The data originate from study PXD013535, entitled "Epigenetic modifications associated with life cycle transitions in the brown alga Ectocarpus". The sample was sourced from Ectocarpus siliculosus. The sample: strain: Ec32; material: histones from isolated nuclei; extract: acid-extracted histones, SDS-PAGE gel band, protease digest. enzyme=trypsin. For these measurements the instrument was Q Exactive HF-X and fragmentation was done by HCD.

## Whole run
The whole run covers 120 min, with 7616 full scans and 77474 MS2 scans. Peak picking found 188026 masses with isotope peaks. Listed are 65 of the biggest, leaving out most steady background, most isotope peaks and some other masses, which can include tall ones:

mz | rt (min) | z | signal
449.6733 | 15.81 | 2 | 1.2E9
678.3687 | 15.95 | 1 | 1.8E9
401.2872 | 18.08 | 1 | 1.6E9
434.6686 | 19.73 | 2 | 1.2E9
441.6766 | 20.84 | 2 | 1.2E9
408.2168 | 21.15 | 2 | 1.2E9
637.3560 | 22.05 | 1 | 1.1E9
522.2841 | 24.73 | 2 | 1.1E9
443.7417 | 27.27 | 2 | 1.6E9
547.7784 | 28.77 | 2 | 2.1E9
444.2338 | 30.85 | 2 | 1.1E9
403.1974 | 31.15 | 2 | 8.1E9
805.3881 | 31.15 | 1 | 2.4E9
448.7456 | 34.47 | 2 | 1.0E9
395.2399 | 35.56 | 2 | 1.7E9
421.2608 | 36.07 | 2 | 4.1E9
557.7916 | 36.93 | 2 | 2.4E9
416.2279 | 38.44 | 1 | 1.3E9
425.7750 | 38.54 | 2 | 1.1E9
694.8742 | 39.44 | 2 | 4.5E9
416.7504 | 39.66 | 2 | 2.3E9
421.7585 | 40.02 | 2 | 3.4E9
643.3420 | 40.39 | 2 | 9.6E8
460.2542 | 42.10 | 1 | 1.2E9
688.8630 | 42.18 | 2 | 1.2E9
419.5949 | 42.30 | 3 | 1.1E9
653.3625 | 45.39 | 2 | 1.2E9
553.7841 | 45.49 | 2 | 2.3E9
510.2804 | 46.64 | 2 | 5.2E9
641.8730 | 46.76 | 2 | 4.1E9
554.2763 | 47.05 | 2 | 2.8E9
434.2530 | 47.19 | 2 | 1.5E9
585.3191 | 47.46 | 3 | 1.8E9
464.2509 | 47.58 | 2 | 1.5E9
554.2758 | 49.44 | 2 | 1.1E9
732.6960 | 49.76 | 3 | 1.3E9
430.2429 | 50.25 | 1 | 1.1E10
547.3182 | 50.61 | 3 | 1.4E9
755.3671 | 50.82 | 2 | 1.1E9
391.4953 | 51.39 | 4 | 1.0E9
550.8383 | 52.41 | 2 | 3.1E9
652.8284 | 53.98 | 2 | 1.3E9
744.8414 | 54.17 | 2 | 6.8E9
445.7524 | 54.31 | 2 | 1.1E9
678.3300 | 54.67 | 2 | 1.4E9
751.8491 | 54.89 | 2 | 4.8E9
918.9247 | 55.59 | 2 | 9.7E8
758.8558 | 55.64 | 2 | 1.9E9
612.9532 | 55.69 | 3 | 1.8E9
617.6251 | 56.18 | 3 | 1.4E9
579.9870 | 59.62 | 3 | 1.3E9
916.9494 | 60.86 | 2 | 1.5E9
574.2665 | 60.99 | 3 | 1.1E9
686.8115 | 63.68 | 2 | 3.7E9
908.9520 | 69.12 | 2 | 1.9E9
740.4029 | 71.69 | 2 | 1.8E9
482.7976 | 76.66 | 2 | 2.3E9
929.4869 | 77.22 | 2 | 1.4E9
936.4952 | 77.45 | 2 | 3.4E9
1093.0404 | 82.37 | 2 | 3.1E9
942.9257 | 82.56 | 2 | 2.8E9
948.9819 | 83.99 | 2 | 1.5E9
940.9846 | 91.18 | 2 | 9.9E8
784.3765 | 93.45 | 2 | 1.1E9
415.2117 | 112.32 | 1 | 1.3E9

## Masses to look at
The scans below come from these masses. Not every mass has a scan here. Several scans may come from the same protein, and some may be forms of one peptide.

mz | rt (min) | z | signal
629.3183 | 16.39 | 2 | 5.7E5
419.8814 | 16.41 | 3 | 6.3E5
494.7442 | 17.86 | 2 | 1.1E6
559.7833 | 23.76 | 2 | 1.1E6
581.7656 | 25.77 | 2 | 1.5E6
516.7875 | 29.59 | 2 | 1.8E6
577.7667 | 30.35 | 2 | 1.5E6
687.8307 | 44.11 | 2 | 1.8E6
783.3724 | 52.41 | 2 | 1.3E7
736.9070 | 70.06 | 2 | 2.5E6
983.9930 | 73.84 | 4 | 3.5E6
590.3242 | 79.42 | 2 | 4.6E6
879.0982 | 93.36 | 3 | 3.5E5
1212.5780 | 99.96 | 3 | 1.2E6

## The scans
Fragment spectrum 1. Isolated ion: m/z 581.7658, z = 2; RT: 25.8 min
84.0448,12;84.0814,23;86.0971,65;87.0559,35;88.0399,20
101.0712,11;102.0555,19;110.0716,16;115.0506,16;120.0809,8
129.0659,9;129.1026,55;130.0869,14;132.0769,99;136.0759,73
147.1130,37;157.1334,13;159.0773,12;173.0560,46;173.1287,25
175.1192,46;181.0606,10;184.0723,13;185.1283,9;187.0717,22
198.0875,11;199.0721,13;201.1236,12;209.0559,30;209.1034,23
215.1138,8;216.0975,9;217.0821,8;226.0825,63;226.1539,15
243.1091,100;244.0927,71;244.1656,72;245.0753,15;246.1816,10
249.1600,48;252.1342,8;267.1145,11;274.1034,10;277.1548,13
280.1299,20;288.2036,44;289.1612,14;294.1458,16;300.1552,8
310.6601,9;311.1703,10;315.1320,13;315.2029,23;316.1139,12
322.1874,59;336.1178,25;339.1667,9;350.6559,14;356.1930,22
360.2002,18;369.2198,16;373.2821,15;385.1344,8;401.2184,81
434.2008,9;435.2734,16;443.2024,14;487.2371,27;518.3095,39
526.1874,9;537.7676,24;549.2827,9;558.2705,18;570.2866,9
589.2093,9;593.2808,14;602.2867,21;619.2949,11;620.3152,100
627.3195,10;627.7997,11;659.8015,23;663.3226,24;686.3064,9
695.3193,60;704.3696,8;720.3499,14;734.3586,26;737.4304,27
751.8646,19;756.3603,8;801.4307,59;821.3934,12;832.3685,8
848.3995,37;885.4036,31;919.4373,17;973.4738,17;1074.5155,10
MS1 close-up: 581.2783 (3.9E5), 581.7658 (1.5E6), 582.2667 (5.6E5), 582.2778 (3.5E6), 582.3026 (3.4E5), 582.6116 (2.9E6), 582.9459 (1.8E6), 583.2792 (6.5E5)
Top hit: DGAANNPYANR
Probability correct: 99%
Labelled peaks: {"620.3152": "y5", "136.0759": "immonium Y", "244.0927": "b3", "226.0825": "b3-H2O", "173.0560": "b2", "175.1192": "y1", "848.3995": "y7", "87.0559": "immonium N", "734.3586": "y6", "88.0399": "a1", "360.2002": "y3", "919.4373": "y8", "289.1612": "y2", "315.1320": "b4", "216.0975": "a3", "526.1874": "b6-NH3", "310.6601": "y5^2"}

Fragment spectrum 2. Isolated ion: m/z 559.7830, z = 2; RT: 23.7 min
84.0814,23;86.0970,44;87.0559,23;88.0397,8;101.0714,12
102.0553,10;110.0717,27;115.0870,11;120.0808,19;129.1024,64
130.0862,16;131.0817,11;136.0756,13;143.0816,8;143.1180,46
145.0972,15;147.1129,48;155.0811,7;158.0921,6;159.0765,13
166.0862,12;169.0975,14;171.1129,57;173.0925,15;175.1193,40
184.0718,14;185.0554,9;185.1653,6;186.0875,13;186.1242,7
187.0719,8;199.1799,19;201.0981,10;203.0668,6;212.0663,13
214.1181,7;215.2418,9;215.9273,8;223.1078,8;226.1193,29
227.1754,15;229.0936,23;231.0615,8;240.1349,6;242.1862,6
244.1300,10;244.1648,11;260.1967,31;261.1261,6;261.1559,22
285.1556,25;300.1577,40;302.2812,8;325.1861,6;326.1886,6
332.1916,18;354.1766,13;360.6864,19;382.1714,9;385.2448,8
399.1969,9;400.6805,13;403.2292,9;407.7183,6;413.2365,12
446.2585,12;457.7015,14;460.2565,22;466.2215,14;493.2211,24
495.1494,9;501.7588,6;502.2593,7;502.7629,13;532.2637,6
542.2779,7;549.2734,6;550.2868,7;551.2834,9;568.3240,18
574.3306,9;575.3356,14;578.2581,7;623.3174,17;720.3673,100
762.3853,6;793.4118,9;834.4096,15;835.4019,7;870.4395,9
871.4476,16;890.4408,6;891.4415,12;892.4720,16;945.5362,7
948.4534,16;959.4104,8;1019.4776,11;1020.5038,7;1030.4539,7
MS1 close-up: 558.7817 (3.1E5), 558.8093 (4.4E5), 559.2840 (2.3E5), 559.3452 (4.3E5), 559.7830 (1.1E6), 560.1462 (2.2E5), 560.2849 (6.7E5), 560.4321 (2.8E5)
Top hit: VANNPYGAANK
Probability correct: 99%
Labelled peaks: {"720.3673": "y7", "129.1024": "y1-H2O", "171.1129": "b2", "147.1129": "y1", "143.1180": "a2", "285.1556": "b3", "87.0559": "immonium N", "84.0814": "immonium K-NH3", "261.1559": "y2", "360.6864": "y7^2", "332.1916": "y3", "623.3174": "y6", "948.4534": "y9", "130.0862": "y1-NH3", "834.4096": "y8", "466.2215": "y9-NH3^2", "136.0756": "immonium Y", "244.1300": "y2-NH3", "403.2292": "y4", "399.1969": "b4", "382.1714": "b4-NH3"}

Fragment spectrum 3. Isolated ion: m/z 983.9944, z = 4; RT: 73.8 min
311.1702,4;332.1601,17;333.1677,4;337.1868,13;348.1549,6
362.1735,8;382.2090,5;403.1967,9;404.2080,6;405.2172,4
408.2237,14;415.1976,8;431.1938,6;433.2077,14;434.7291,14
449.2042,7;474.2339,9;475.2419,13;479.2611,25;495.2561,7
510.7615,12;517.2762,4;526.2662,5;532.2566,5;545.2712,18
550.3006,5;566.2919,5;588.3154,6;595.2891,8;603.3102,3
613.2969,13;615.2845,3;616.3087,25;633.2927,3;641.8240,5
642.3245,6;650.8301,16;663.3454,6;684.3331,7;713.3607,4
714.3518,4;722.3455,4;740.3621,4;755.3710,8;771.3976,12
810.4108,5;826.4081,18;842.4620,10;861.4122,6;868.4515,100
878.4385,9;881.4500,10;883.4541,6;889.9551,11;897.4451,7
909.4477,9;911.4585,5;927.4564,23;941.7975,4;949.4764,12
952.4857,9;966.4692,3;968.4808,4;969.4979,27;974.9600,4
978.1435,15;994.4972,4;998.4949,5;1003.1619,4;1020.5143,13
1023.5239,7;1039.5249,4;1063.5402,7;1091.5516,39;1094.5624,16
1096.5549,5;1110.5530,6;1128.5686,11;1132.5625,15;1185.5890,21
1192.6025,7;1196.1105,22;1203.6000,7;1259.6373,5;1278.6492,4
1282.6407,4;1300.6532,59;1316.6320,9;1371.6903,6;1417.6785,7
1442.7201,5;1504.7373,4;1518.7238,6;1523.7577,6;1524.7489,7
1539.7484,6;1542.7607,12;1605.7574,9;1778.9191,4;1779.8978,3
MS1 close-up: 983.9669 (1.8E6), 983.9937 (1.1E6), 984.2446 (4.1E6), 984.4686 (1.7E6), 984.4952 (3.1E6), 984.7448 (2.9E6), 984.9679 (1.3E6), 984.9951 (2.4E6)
Top hit: unidentified

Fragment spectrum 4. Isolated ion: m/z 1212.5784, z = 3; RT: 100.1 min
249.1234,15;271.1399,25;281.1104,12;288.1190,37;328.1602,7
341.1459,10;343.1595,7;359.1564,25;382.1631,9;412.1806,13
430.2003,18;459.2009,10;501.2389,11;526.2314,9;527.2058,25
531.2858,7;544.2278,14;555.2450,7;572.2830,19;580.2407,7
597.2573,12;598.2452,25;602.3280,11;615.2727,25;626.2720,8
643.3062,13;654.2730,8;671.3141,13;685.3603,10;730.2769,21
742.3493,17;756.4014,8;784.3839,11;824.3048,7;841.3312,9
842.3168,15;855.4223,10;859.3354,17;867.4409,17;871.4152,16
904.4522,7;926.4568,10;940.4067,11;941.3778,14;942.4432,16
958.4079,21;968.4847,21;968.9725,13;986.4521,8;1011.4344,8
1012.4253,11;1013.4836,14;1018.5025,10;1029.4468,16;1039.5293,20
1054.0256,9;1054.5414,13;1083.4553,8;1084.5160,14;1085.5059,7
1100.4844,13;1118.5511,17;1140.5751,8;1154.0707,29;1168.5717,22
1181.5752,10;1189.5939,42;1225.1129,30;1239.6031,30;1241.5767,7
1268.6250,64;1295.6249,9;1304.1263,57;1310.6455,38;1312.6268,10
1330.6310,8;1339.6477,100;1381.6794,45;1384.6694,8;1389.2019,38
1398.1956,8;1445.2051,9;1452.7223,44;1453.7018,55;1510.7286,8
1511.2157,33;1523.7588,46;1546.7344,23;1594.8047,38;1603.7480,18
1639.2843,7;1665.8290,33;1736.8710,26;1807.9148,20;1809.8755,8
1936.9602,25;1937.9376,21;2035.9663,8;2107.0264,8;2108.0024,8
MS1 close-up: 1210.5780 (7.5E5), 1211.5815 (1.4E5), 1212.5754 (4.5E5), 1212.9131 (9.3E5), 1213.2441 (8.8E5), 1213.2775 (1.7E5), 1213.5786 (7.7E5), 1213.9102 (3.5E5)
Top hit: unassigned

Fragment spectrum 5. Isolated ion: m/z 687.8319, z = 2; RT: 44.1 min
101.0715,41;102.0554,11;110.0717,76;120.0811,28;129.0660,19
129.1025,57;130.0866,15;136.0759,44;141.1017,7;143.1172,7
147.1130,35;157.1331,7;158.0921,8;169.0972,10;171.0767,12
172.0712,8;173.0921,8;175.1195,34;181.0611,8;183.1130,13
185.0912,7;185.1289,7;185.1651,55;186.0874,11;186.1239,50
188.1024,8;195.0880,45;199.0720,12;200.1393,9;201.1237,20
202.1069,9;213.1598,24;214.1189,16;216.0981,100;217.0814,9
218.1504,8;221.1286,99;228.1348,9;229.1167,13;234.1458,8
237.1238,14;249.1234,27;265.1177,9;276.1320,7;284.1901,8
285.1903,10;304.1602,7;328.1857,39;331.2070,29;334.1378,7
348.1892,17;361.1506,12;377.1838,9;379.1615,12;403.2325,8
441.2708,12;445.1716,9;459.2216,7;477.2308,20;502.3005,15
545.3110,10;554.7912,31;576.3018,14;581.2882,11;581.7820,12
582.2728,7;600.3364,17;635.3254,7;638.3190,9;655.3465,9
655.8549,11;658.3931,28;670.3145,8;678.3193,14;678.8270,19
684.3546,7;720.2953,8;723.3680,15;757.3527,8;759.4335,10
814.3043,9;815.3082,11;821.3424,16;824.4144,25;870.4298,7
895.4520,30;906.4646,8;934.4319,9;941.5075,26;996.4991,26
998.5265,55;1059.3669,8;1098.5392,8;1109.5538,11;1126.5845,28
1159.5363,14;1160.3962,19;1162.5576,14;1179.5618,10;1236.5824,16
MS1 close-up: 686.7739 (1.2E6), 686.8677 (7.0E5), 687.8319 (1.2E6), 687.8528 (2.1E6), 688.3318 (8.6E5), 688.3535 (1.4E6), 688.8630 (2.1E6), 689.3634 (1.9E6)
Top hit: TNYTATFVENSK
Probability correct: 99%
Labelled peaks: {"216.0981": "b2", "129.1025": "y1-H2O", "136.0759": "immonium Y", "147.1130": "y1", "895.4520": "y8", "120.0811": "immonium F", "996.4991": "y9", "824.4144": "y7", "477.2308": "y4", "678.8270": "precursor-H2O^2", "348.1892": "y3", "130.0866": "y1-NH3", "723.3680": "y6", "576.3018": "y5", "379.1615": "b3", "361.1506": "b3-H2O", "199.0720": "b2-NH3", "102.0554": "immonium E", "188.1024": "a2", "234.1458": "y2", "459.2216": "y4-H2O"}
Probable second peptide in the scan: VLDLITHM[+15.9949]DKSS/2 at m/z 687.85, with b2 213.1598, b3 328.1857, b4 441.2708, y6 720.2953, y7 821.3424, y8 934.4319

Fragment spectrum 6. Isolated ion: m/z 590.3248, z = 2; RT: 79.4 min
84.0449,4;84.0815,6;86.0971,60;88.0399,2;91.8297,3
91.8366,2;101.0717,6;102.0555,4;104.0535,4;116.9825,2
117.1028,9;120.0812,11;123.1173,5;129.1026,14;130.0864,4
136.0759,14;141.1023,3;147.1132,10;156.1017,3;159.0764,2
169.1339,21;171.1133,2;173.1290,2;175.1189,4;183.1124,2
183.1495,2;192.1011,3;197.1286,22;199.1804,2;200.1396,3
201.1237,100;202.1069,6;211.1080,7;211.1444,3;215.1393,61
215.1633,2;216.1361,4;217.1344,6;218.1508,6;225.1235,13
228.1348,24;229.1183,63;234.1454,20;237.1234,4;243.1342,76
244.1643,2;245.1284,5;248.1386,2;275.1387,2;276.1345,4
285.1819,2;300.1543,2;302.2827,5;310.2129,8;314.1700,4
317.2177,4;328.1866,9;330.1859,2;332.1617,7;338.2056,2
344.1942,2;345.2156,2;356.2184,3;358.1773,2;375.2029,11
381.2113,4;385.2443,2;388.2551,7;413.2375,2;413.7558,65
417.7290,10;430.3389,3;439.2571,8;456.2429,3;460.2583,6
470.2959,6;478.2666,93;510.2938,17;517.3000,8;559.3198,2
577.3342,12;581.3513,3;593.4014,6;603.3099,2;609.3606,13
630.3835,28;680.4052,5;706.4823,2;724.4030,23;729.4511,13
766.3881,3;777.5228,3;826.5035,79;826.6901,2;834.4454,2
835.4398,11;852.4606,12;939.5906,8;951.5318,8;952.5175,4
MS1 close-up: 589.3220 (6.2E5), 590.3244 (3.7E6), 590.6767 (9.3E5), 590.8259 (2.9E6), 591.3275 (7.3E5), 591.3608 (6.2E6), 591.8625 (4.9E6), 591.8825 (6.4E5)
Top hit: DIVQFVPFSK
Probability correct: 99%
Labelled peaks: {"201.1237": "a2", "478.2666": "y4", "229.1183": "b2", "86.0971": "immonium L/I", "228.1348": "int VQ", "724.4030": "y6", "197.1286": "int VP", "169.1339": "int VP-CO", "234.1454": "y2", "129.1026": "y1-H2O", "577.3342": "y5", "852.4606": "y7", "120.0812": "immonium F", "835.4398": "y7-NH3", "375.2029": "int VQF", "147.1132": "y1", "417.7290": "y7-H2O^2", "328.1866": "b3", "951.5318": "y8", "211.1080": "b2-H2O", "332.1617": "int PFS", "84.0815": "immonium K-NH3", "460.2583": "y4-H2O", "217.1344": "int PF-CO", "101.0717": "immonium Q", "245.1284": "int PF", "216.1361": "y2-H2O", "381.2113": "y3", "276.1345": "int QF", "130.0864": "y1-NH3", "84.0449": "immonium Q-NH3", "200.1396": "int VQ-CO", "456.2429": "b4", "834.4454": "y7-H2O", "88.0399": "a1", "603.3099": "b5", "248.1386": "int QF-CO", "559.3198": "y5-H2O", "344.1942": "int FVP"}

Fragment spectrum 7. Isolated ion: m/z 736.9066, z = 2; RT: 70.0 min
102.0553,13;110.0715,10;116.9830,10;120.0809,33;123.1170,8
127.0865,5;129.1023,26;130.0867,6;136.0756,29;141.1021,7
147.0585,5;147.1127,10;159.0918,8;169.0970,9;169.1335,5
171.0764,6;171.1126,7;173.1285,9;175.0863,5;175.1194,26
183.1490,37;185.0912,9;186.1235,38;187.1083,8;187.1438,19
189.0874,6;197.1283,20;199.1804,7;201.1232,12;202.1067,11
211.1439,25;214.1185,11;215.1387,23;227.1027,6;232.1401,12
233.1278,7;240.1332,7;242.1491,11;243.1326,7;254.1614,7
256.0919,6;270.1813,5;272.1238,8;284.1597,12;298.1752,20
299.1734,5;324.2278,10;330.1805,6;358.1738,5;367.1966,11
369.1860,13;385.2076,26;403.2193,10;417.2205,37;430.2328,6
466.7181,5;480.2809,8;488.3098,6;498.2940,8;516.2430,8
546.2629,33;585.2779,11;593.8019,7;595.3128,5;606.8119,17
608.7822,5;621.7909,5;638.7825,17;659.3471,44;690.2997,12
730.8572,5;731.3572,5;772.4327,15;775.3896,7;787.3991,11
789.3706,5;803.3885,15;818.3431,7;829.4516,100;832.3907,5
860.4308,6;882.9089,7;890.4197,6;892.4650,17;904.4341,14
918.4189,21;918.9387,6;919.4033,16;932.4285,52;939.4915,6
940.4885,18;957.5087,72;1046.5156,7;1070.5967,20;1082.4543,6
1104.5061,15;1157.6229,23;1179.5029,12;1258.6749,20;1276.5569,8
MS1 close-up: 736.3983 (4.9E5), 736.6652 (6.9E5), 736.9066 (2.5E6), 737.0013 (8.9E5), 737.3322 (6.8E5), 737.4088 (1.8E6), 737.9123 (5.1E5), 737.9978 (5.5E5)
Top hit: LTTSLQGLLEGQGR
Probability correct: 99%
Labelled peaks: {"829.4516": "y8", "957.5087": "y9", "659.3471": "y6", "417.2205": "y4", "546.2629": "y5", "175.1194": "y1", "385.2076": "b4-H2O", "1157.6229": "y11", "215.1387": "b2", "1070.5967": "y10", "298.1752": "b3-H2O", "1258.6749": "y12", "197.1283": "b2-H2O", "187.1438": "a2", "940.4885": "y9-NH3", "772.4327": "y7", "102.0553": "immonium E", "232.1401": "y2", "403.2193": "b4", "498.2940": "b5-H2O", "430.2328": "int TSLQ", "299.1734": "int LQG"}

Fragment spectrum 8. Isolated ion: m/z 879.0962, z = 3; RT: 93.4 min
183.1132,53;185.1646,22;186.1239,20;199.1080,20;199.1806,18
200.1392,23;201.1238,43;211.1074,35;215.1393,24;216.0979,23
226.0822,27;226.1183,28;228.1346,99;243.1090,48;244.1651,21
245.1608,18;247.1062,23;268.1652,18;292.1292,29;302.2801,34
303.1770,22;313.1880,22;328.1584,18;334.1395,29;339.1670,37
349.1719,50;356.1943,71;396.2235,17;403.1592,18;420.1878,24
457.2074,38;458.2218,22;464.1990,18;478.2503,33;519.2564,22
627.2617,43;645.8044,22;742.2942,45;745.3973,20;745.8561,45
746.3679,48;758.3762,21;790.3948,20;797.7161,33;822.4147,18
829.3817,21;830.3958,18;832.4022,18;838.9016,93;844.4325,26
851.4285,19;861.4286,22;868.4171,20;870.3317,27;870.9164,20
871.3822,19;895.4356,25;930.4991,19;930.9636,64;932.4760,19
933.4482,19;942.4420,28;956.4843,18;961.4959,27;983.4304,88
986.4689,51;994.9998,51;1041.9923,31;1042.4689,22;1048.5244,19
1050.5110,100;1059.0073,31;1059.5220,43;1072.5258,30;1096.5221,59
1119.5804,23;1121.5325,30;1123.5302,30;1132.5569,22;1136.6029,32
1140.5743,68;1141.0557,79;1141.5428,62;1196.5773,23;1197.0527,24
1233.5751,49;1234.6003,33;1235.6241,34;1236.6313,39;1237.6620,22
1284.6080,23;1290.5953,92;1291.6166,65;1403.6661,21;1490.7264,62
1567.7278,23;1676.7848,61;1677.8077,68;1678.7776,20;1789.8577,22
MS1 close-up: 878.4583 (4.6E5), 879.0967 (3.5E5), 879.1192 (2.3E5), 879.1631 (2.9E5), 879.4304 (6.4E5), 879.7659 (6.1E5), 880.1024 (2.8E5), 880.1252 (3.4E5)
Top hit: LNQYQQAIWSIGHILQDYDSDK
Probability correct: 99%
Labelled peaks: {"1050.5110": "y18-NH3^2", "228.1346": "b2", "838.9016": "y14^2", "1290.5953": "y11", "983.4304": "y8", "356.1943": "b3", "930.9636": "y16^2", "1490.7264": "y13", "1676.7848": "y14", "1096.5221": "y9", "183.1132": "int SI-H2O", "994.9998": "y17^2", "986.4689": "y17-NH3^2", "349.1719": "y3", "1233.5751": "y10", "243.1090": "int NQ", "745.8561": "y13^2", "742.2942": "y6", "627.2617": "y5", "201.1238": "int SI", "339.1670": "b3-NH3", "211.1074": "b2-NH3", "1059.0073": "y18^2", "292.1292": "int QY", "870.3317": "y7", "895.4356": "y15^2", "420.1878": "int QYQ", "200.1392": "a2", "645.8044": "y11^2", "313.1880": "int QAI", "1789.8577": "y15", "519.2564": "b4", "1403.6661": "y12", "829.3817": "b7-NH3", "464.1990": "y4", "830.3958": "y14-NH3^2"}

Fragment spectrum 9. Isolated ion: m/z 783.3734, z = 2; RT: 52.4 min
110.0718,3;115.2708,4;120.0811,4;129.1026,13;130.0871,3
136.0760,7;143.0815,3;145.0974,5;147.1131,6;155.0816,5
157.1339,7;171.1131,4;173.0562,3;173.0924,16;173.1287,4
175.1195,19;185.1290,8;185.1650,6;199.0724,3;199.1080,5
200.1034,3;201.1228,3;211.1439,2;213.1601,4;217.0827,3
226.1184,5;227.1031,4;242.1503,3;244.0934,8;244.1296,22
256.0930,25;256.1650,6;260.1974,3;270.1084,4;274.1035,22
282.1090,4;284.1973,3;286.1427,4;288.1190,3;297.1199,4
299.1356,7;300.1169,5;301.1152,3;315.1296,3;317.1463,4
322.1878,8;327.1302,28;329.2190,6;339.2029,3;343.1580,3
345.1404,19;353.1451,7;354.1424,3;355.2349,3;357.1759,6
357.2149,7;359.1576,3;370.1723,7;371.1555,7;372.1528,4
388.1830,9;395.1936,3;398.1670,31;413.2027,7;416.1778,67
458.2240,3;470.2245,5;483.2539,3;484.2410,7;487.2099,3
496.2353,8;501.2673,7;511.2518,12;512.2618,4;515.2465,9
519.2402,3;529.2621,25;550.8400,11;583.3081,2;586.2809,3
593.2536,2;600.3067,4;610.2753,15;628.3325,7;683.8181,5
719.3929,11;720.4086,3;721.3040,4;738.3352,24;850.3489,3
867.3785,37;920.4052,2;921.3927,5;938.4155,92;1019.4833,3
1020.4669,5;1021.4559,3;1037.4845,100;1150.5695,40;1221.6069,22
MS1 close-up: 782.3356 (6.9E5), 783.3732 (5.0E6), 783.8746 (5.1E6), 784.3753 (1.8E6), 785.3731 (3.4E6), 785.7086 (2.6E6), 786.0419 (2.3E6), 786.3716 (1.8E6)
Top hit: not identified

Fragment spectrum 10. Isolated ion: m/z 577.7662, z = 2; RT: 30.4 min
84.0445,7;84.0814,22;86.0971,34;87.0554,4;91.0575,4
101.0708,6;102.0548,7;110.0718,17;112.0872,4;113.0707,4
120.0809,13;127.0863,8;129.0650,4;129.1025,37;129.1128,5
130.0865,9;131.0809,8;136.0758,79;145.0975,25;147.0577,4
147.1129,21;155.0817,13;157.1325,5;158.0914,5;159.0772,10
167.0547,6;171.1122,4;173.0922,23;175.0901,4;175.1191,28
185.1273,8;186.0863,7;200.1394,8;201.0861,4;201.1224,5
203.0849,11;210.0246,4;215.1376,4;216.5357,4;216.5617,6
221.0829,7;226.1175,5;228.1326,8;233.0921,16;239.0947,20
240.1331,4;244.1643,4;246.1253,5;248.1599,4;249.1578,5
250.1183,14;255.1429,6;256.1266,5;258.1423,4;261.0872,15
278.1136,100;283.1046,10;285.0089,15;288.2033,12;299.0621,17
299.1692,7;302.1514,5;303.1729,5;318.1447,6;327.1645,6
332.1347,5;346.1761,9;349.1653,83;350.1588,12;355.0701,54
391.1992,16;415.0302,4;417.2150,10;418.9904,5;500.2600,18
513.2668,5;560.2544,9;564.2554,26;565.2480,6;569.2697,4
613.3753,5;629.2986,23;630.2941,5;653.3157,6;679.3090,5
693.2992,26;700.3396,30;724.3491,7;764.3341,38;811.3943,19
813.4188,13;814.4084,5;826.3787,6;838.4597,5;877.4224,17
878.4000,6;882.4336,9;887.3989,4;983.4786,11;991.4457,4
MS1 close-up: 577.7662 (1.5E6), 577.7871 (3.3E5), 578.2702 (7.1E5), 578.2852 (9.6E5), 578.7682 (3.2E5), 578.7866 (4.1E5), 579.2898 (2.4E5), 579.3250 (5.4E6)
Top hit: YNLAEGGM[+15.9949]GAR
Probability correct: 99%
Labelled peaks: {"278.1136": "b2", "136.0758": "immonium Y", "764.3341": "y8", "86.0971": "immonium L/I", "700.3396": "y8-CH4SO", "175.1191": "y1", "693.2992": "y7", "564.2554": "y6", "629.2986": "y7-CH4SO", "500.2600": "y6-CH4SO", "877.4224": "y9", "391.1992": "b3", "261.0872": "b2-NH3", "250.1183": "a2", "813.4188": "y9-CH4SO", "102.0548": "immonium E", "84.0445": "immonium E-H2O", "299.1692": "int NLA", "303.1729": "y3", "158.0914": "y1-NH3", "630.2941": "b6-H2O", "129.1128": "immonium R", "87.0554": "immonium N", "112.0872": "immonium R-NH3"}

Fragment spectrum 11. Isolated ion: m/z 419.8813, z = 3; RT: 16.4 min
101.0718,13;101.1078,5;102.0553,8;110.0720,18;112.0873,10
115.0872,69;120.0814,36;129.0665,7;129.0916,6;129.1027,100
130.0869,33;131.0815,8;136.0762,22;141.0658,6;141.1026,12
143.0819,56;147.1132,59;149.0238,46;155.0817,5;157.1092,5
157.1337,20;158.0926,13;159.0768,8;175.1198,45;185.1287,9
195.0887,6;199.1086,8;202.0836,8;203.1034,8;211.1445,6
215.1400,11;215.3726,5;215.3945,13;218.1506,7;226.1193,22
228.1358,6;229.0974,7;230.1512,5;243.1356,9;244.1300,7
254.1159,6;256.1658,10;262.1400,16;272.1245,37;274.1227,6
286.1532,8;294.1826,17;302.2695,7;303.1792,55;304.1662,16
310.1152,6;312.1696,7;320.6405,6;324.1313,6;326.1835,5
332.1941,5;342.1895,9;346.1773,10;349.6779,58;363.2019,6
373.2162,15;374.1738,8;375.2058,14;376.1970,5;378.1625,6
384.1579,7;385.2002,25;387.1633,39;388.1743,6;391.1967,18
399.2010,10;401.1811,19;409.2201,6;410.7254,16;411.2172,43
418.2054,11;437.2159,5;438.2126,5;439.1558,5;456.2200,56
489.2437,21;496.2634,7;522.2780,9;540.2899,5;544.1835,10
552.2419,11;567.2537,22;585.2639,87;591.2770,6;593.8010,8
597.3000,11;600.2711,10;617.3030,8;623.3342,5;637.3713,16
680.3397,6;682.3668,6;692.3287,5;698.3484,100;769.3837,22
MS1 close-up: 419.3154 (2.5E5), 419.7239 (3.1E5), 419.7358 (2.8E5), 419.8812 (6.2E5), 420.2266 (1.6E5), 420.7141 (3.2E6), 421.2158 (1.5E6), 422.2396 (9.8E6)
Top hit: ANRPTTQADQR
Probability correct: 99%
Labelled peaks: {"303.1792": "y2", "175.1198": "y1", "385.2002": "b7^2", "489.2437": "y4", "401.1811": "y3-NH3", "101.0718": "immonium Q", "158.0926": "a2", "418.2054": "y3", "112.0873": "immonium R-NH3", "600.2711": "y5-NH3", "522.2780": "b5-H2O", "342.1895": "b3", "286.1532": "y2-NH3", "593.8010": "y10^2", "617.3030": "y5", "312.1696": "b6-H2O^2", "376.1970": "b7-H2O^2", "623.3342": "b6-H2O", "540.2899": "b5", "157.1092": "y1-H2O"}
Probable second peptide in the scan: AALEGHDK/2 at m/z 420.71, with b2 143.0819, y1 147.1132, b3 256.1658, y2 262.1400, y3 399.2010, y4 456.2200, y5 585.2639, y6 698.3484, y7 769.3837

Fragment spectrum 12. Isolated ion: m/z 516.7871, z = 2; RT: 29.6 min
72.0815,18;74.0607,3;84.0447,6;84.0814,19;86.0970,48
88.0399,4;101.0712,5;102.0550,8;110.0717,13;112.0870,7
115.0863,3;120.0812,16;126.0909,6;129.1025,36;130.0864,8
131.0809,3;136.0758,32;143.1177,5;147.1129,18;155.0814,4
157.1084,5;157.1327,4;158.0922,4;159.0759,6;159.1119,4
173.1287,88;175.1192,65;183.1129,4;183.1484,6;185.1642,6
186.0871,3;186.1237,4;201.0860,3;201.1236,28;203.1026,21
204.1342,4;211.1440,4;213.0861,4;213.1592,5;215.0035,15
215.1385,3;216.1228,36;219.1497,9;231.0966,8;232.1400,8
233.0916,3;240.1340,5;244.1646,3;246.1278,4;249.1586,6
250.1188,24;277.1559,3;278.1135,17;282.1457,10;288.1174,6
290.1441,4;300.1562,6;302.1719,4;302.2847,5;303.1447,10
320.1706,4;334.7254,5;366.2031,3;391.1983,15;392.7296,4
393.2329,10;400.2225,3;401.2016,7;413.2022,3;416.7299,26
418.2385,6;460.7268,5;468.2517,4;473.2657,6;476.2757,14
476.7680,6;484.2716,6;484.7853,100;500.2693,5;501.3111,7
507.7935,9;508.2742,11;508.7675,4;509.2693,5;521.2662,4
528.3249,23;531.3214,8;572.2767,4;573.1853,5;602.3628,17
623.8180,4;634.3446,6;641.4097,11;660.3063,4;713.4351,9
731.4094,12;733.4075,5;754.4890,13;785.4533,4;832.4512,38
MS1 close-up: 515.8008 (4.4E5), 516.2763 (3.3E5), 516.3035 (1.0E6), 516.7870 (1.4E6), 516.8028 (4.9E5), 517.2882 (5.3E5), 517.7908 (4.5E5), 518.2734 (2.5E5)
Top hit: SITEALKDR
Probability correct: 99%
Labelled peaks: {"173.1287": "a2", "175.1192": "y1", "86.0970": "immonium L/I", "832.4512": "y7", "201.1236": "b2", "416.7299": "y7^2", "84.0814": "immonium K-NH3", "602.3628": "y5", "731.4094": "y6", "508.2742": "precursor-NH3^2", "531.3214": "y4", "102.0550": "immonium E", "112.0870": "immonium R-NH3", "418.2385": "y3", "473.2657": "y8^2", "84.0447": "immonium E-H2O", "157.1084": "y1-H2O", "158.0922": "y1-NH3", "290.1441": "y2", "183.1129": "b2-H2O", "302.1719": "b3", "88.0399": "immonium D", "366.2031": "y6^2", "413.2022": "b4-H2O", "400.2225": "y3-H2O", "74.0607": "immonium T"}

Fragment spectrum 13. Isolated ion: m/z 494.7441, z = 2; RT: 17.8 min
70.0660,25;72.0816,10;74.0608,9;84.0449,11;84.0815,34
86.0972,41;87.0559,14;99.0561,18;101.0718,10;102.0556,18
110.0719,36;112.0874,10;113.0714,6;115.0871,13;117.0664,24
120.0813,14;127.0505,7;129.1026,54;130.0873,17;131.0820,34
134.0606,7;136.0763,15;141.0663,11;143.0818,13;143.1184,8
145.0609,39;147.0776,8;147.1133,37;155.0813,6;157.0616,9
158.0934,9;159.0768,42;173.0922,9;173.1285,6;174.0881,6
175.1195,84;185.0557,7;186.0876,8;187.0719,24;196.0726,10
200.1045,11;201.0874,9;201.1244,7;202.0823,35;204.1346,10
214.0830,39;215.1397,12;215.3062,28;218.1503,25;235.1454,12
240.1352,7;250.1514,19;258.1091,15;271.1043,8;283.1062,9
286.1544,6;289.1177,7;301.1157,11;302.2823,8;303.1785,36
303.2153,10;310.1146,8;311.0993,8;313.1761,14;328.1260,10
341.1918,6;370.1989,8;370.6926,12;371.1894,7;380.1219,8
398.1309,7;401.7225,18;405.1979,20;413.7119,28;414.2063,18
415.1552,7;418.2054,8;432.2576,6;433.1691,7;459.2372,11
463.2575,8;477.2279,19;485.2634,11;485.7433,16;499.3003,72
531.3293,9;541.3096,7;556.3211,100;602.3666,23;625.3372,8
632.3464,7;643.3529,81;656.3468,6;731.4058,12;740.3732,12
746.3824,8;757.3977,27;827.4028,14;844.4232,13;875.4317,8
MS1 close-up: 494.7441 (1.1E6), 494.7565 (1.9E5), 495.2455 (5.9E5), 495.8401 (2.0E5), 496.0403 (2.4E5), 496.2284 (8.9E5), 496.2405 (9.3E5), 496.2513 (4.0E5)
Top hit: GSSNSGPVQR
Probability correct: 99%
Labelled peaks: {"556.3211": "y5", "175.1195": "y1", "643.3529": "y6", "499.3003": "y4", "145.0609": "b2", "214.0830": "b3-H2O", "303.1785": "y2", "202.0823": "int SN", "413.7119": "y8-H2O^2", "757.3977": "y7", "70.0660": "immonium P", "117.0664": "a2", "414.2063": "y8-NH3^2", "485.7433": "precursor-H2O^2", "87.0559": "immonium N", "827.4028": "y8-NH3", "313.1761": "y6-H2O^2", "844.4232": "y8", "370.6926": "y7-NH3^2", "740.3732": "y7-NH3", "84.0449": "immonium Q-NH3", "328.1260": "b4-H2O", "101.0718": "immonium Q", "112.0874": "immonium R-NH3", "72.0816": "immonium V", "158.0934": "y1-NH3", "370.1989": "y7-H2O^2", "625.3372": "y6-H2O", "271.1043": "int SSN-H2O", "433.1691": "b5", "415.1552": "b5-H2O", "289.1177": "int SSN", "127.0505": "b2-H2O", "155.0813": "int GP", "174.0881": "int SN-CO", "286.1544": "y2-NH3"}

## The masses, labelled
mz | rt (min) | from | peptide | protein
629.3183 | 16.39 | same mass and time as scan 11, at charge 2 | ANRPTTQADQR | C2 domain-containing protein (D7G742)
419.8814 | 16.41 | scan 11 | ANRPTTQADQR | C2 domain-containing protein (D7G742)
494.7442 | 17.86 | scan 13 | GSSNSGPVQR | Replication factor-A protein 1 N-terminal domain-containing protein (D7FUU2)
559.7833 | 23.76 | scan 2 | VANNPYGAANK | Replication factor-A protein 1 N-terminal domain-containing protein (D7FUU2)
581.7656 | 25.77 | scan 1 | DGAANNPYANR | Replication factor-A protein 1 N-terminal domain-containing protein (D7FUU2)
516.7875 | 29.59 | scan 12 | SITEALKDR | C2 domain-containing protein (D7G742)
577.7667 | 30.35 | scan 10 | YNLAEGGM[+15.9949]GAR | C2 domain-containing protein (D7G742)
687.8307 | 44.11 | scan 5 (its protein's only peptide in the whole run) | TNYTATFVENSK | Tail-anchored protein insertion receptor WRB (D7G9E7) (rests on one peptide)
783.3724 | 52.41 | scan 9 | unknown | -
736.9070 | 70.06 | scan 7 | LTTSLQGLLEGQGR | C2 domain-containing protein (D7G742)
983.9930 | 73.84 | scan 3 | unknown | -
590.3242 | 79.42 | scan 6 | DIVQFVPFSK | C2 domain-containing protein (D7G742)
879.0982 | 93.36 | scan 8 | LNQYQQAIWSIGHILQDYDSDK | C2 domain-containing protein (D7G742)
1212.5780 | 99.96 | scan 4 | unknown | -

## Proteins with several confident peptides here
- Scans 1, 2 and 13: 3 peptides of Replication factor-A protein 1 N-terminal domain-containing protein (Esi_0279_0025, D7FUU2). These scans cover residues 125-135 and 165-185 of its 212 residues.
- Scans 6, 7, 8, 10, 11 and 12: 6 peptides of C2 domain-containing protein (Esi_0008_0201, D7G742). These scans cover residues 109-117, 229-242, 311-332, 402-412 and 478-498 of its 525 residues.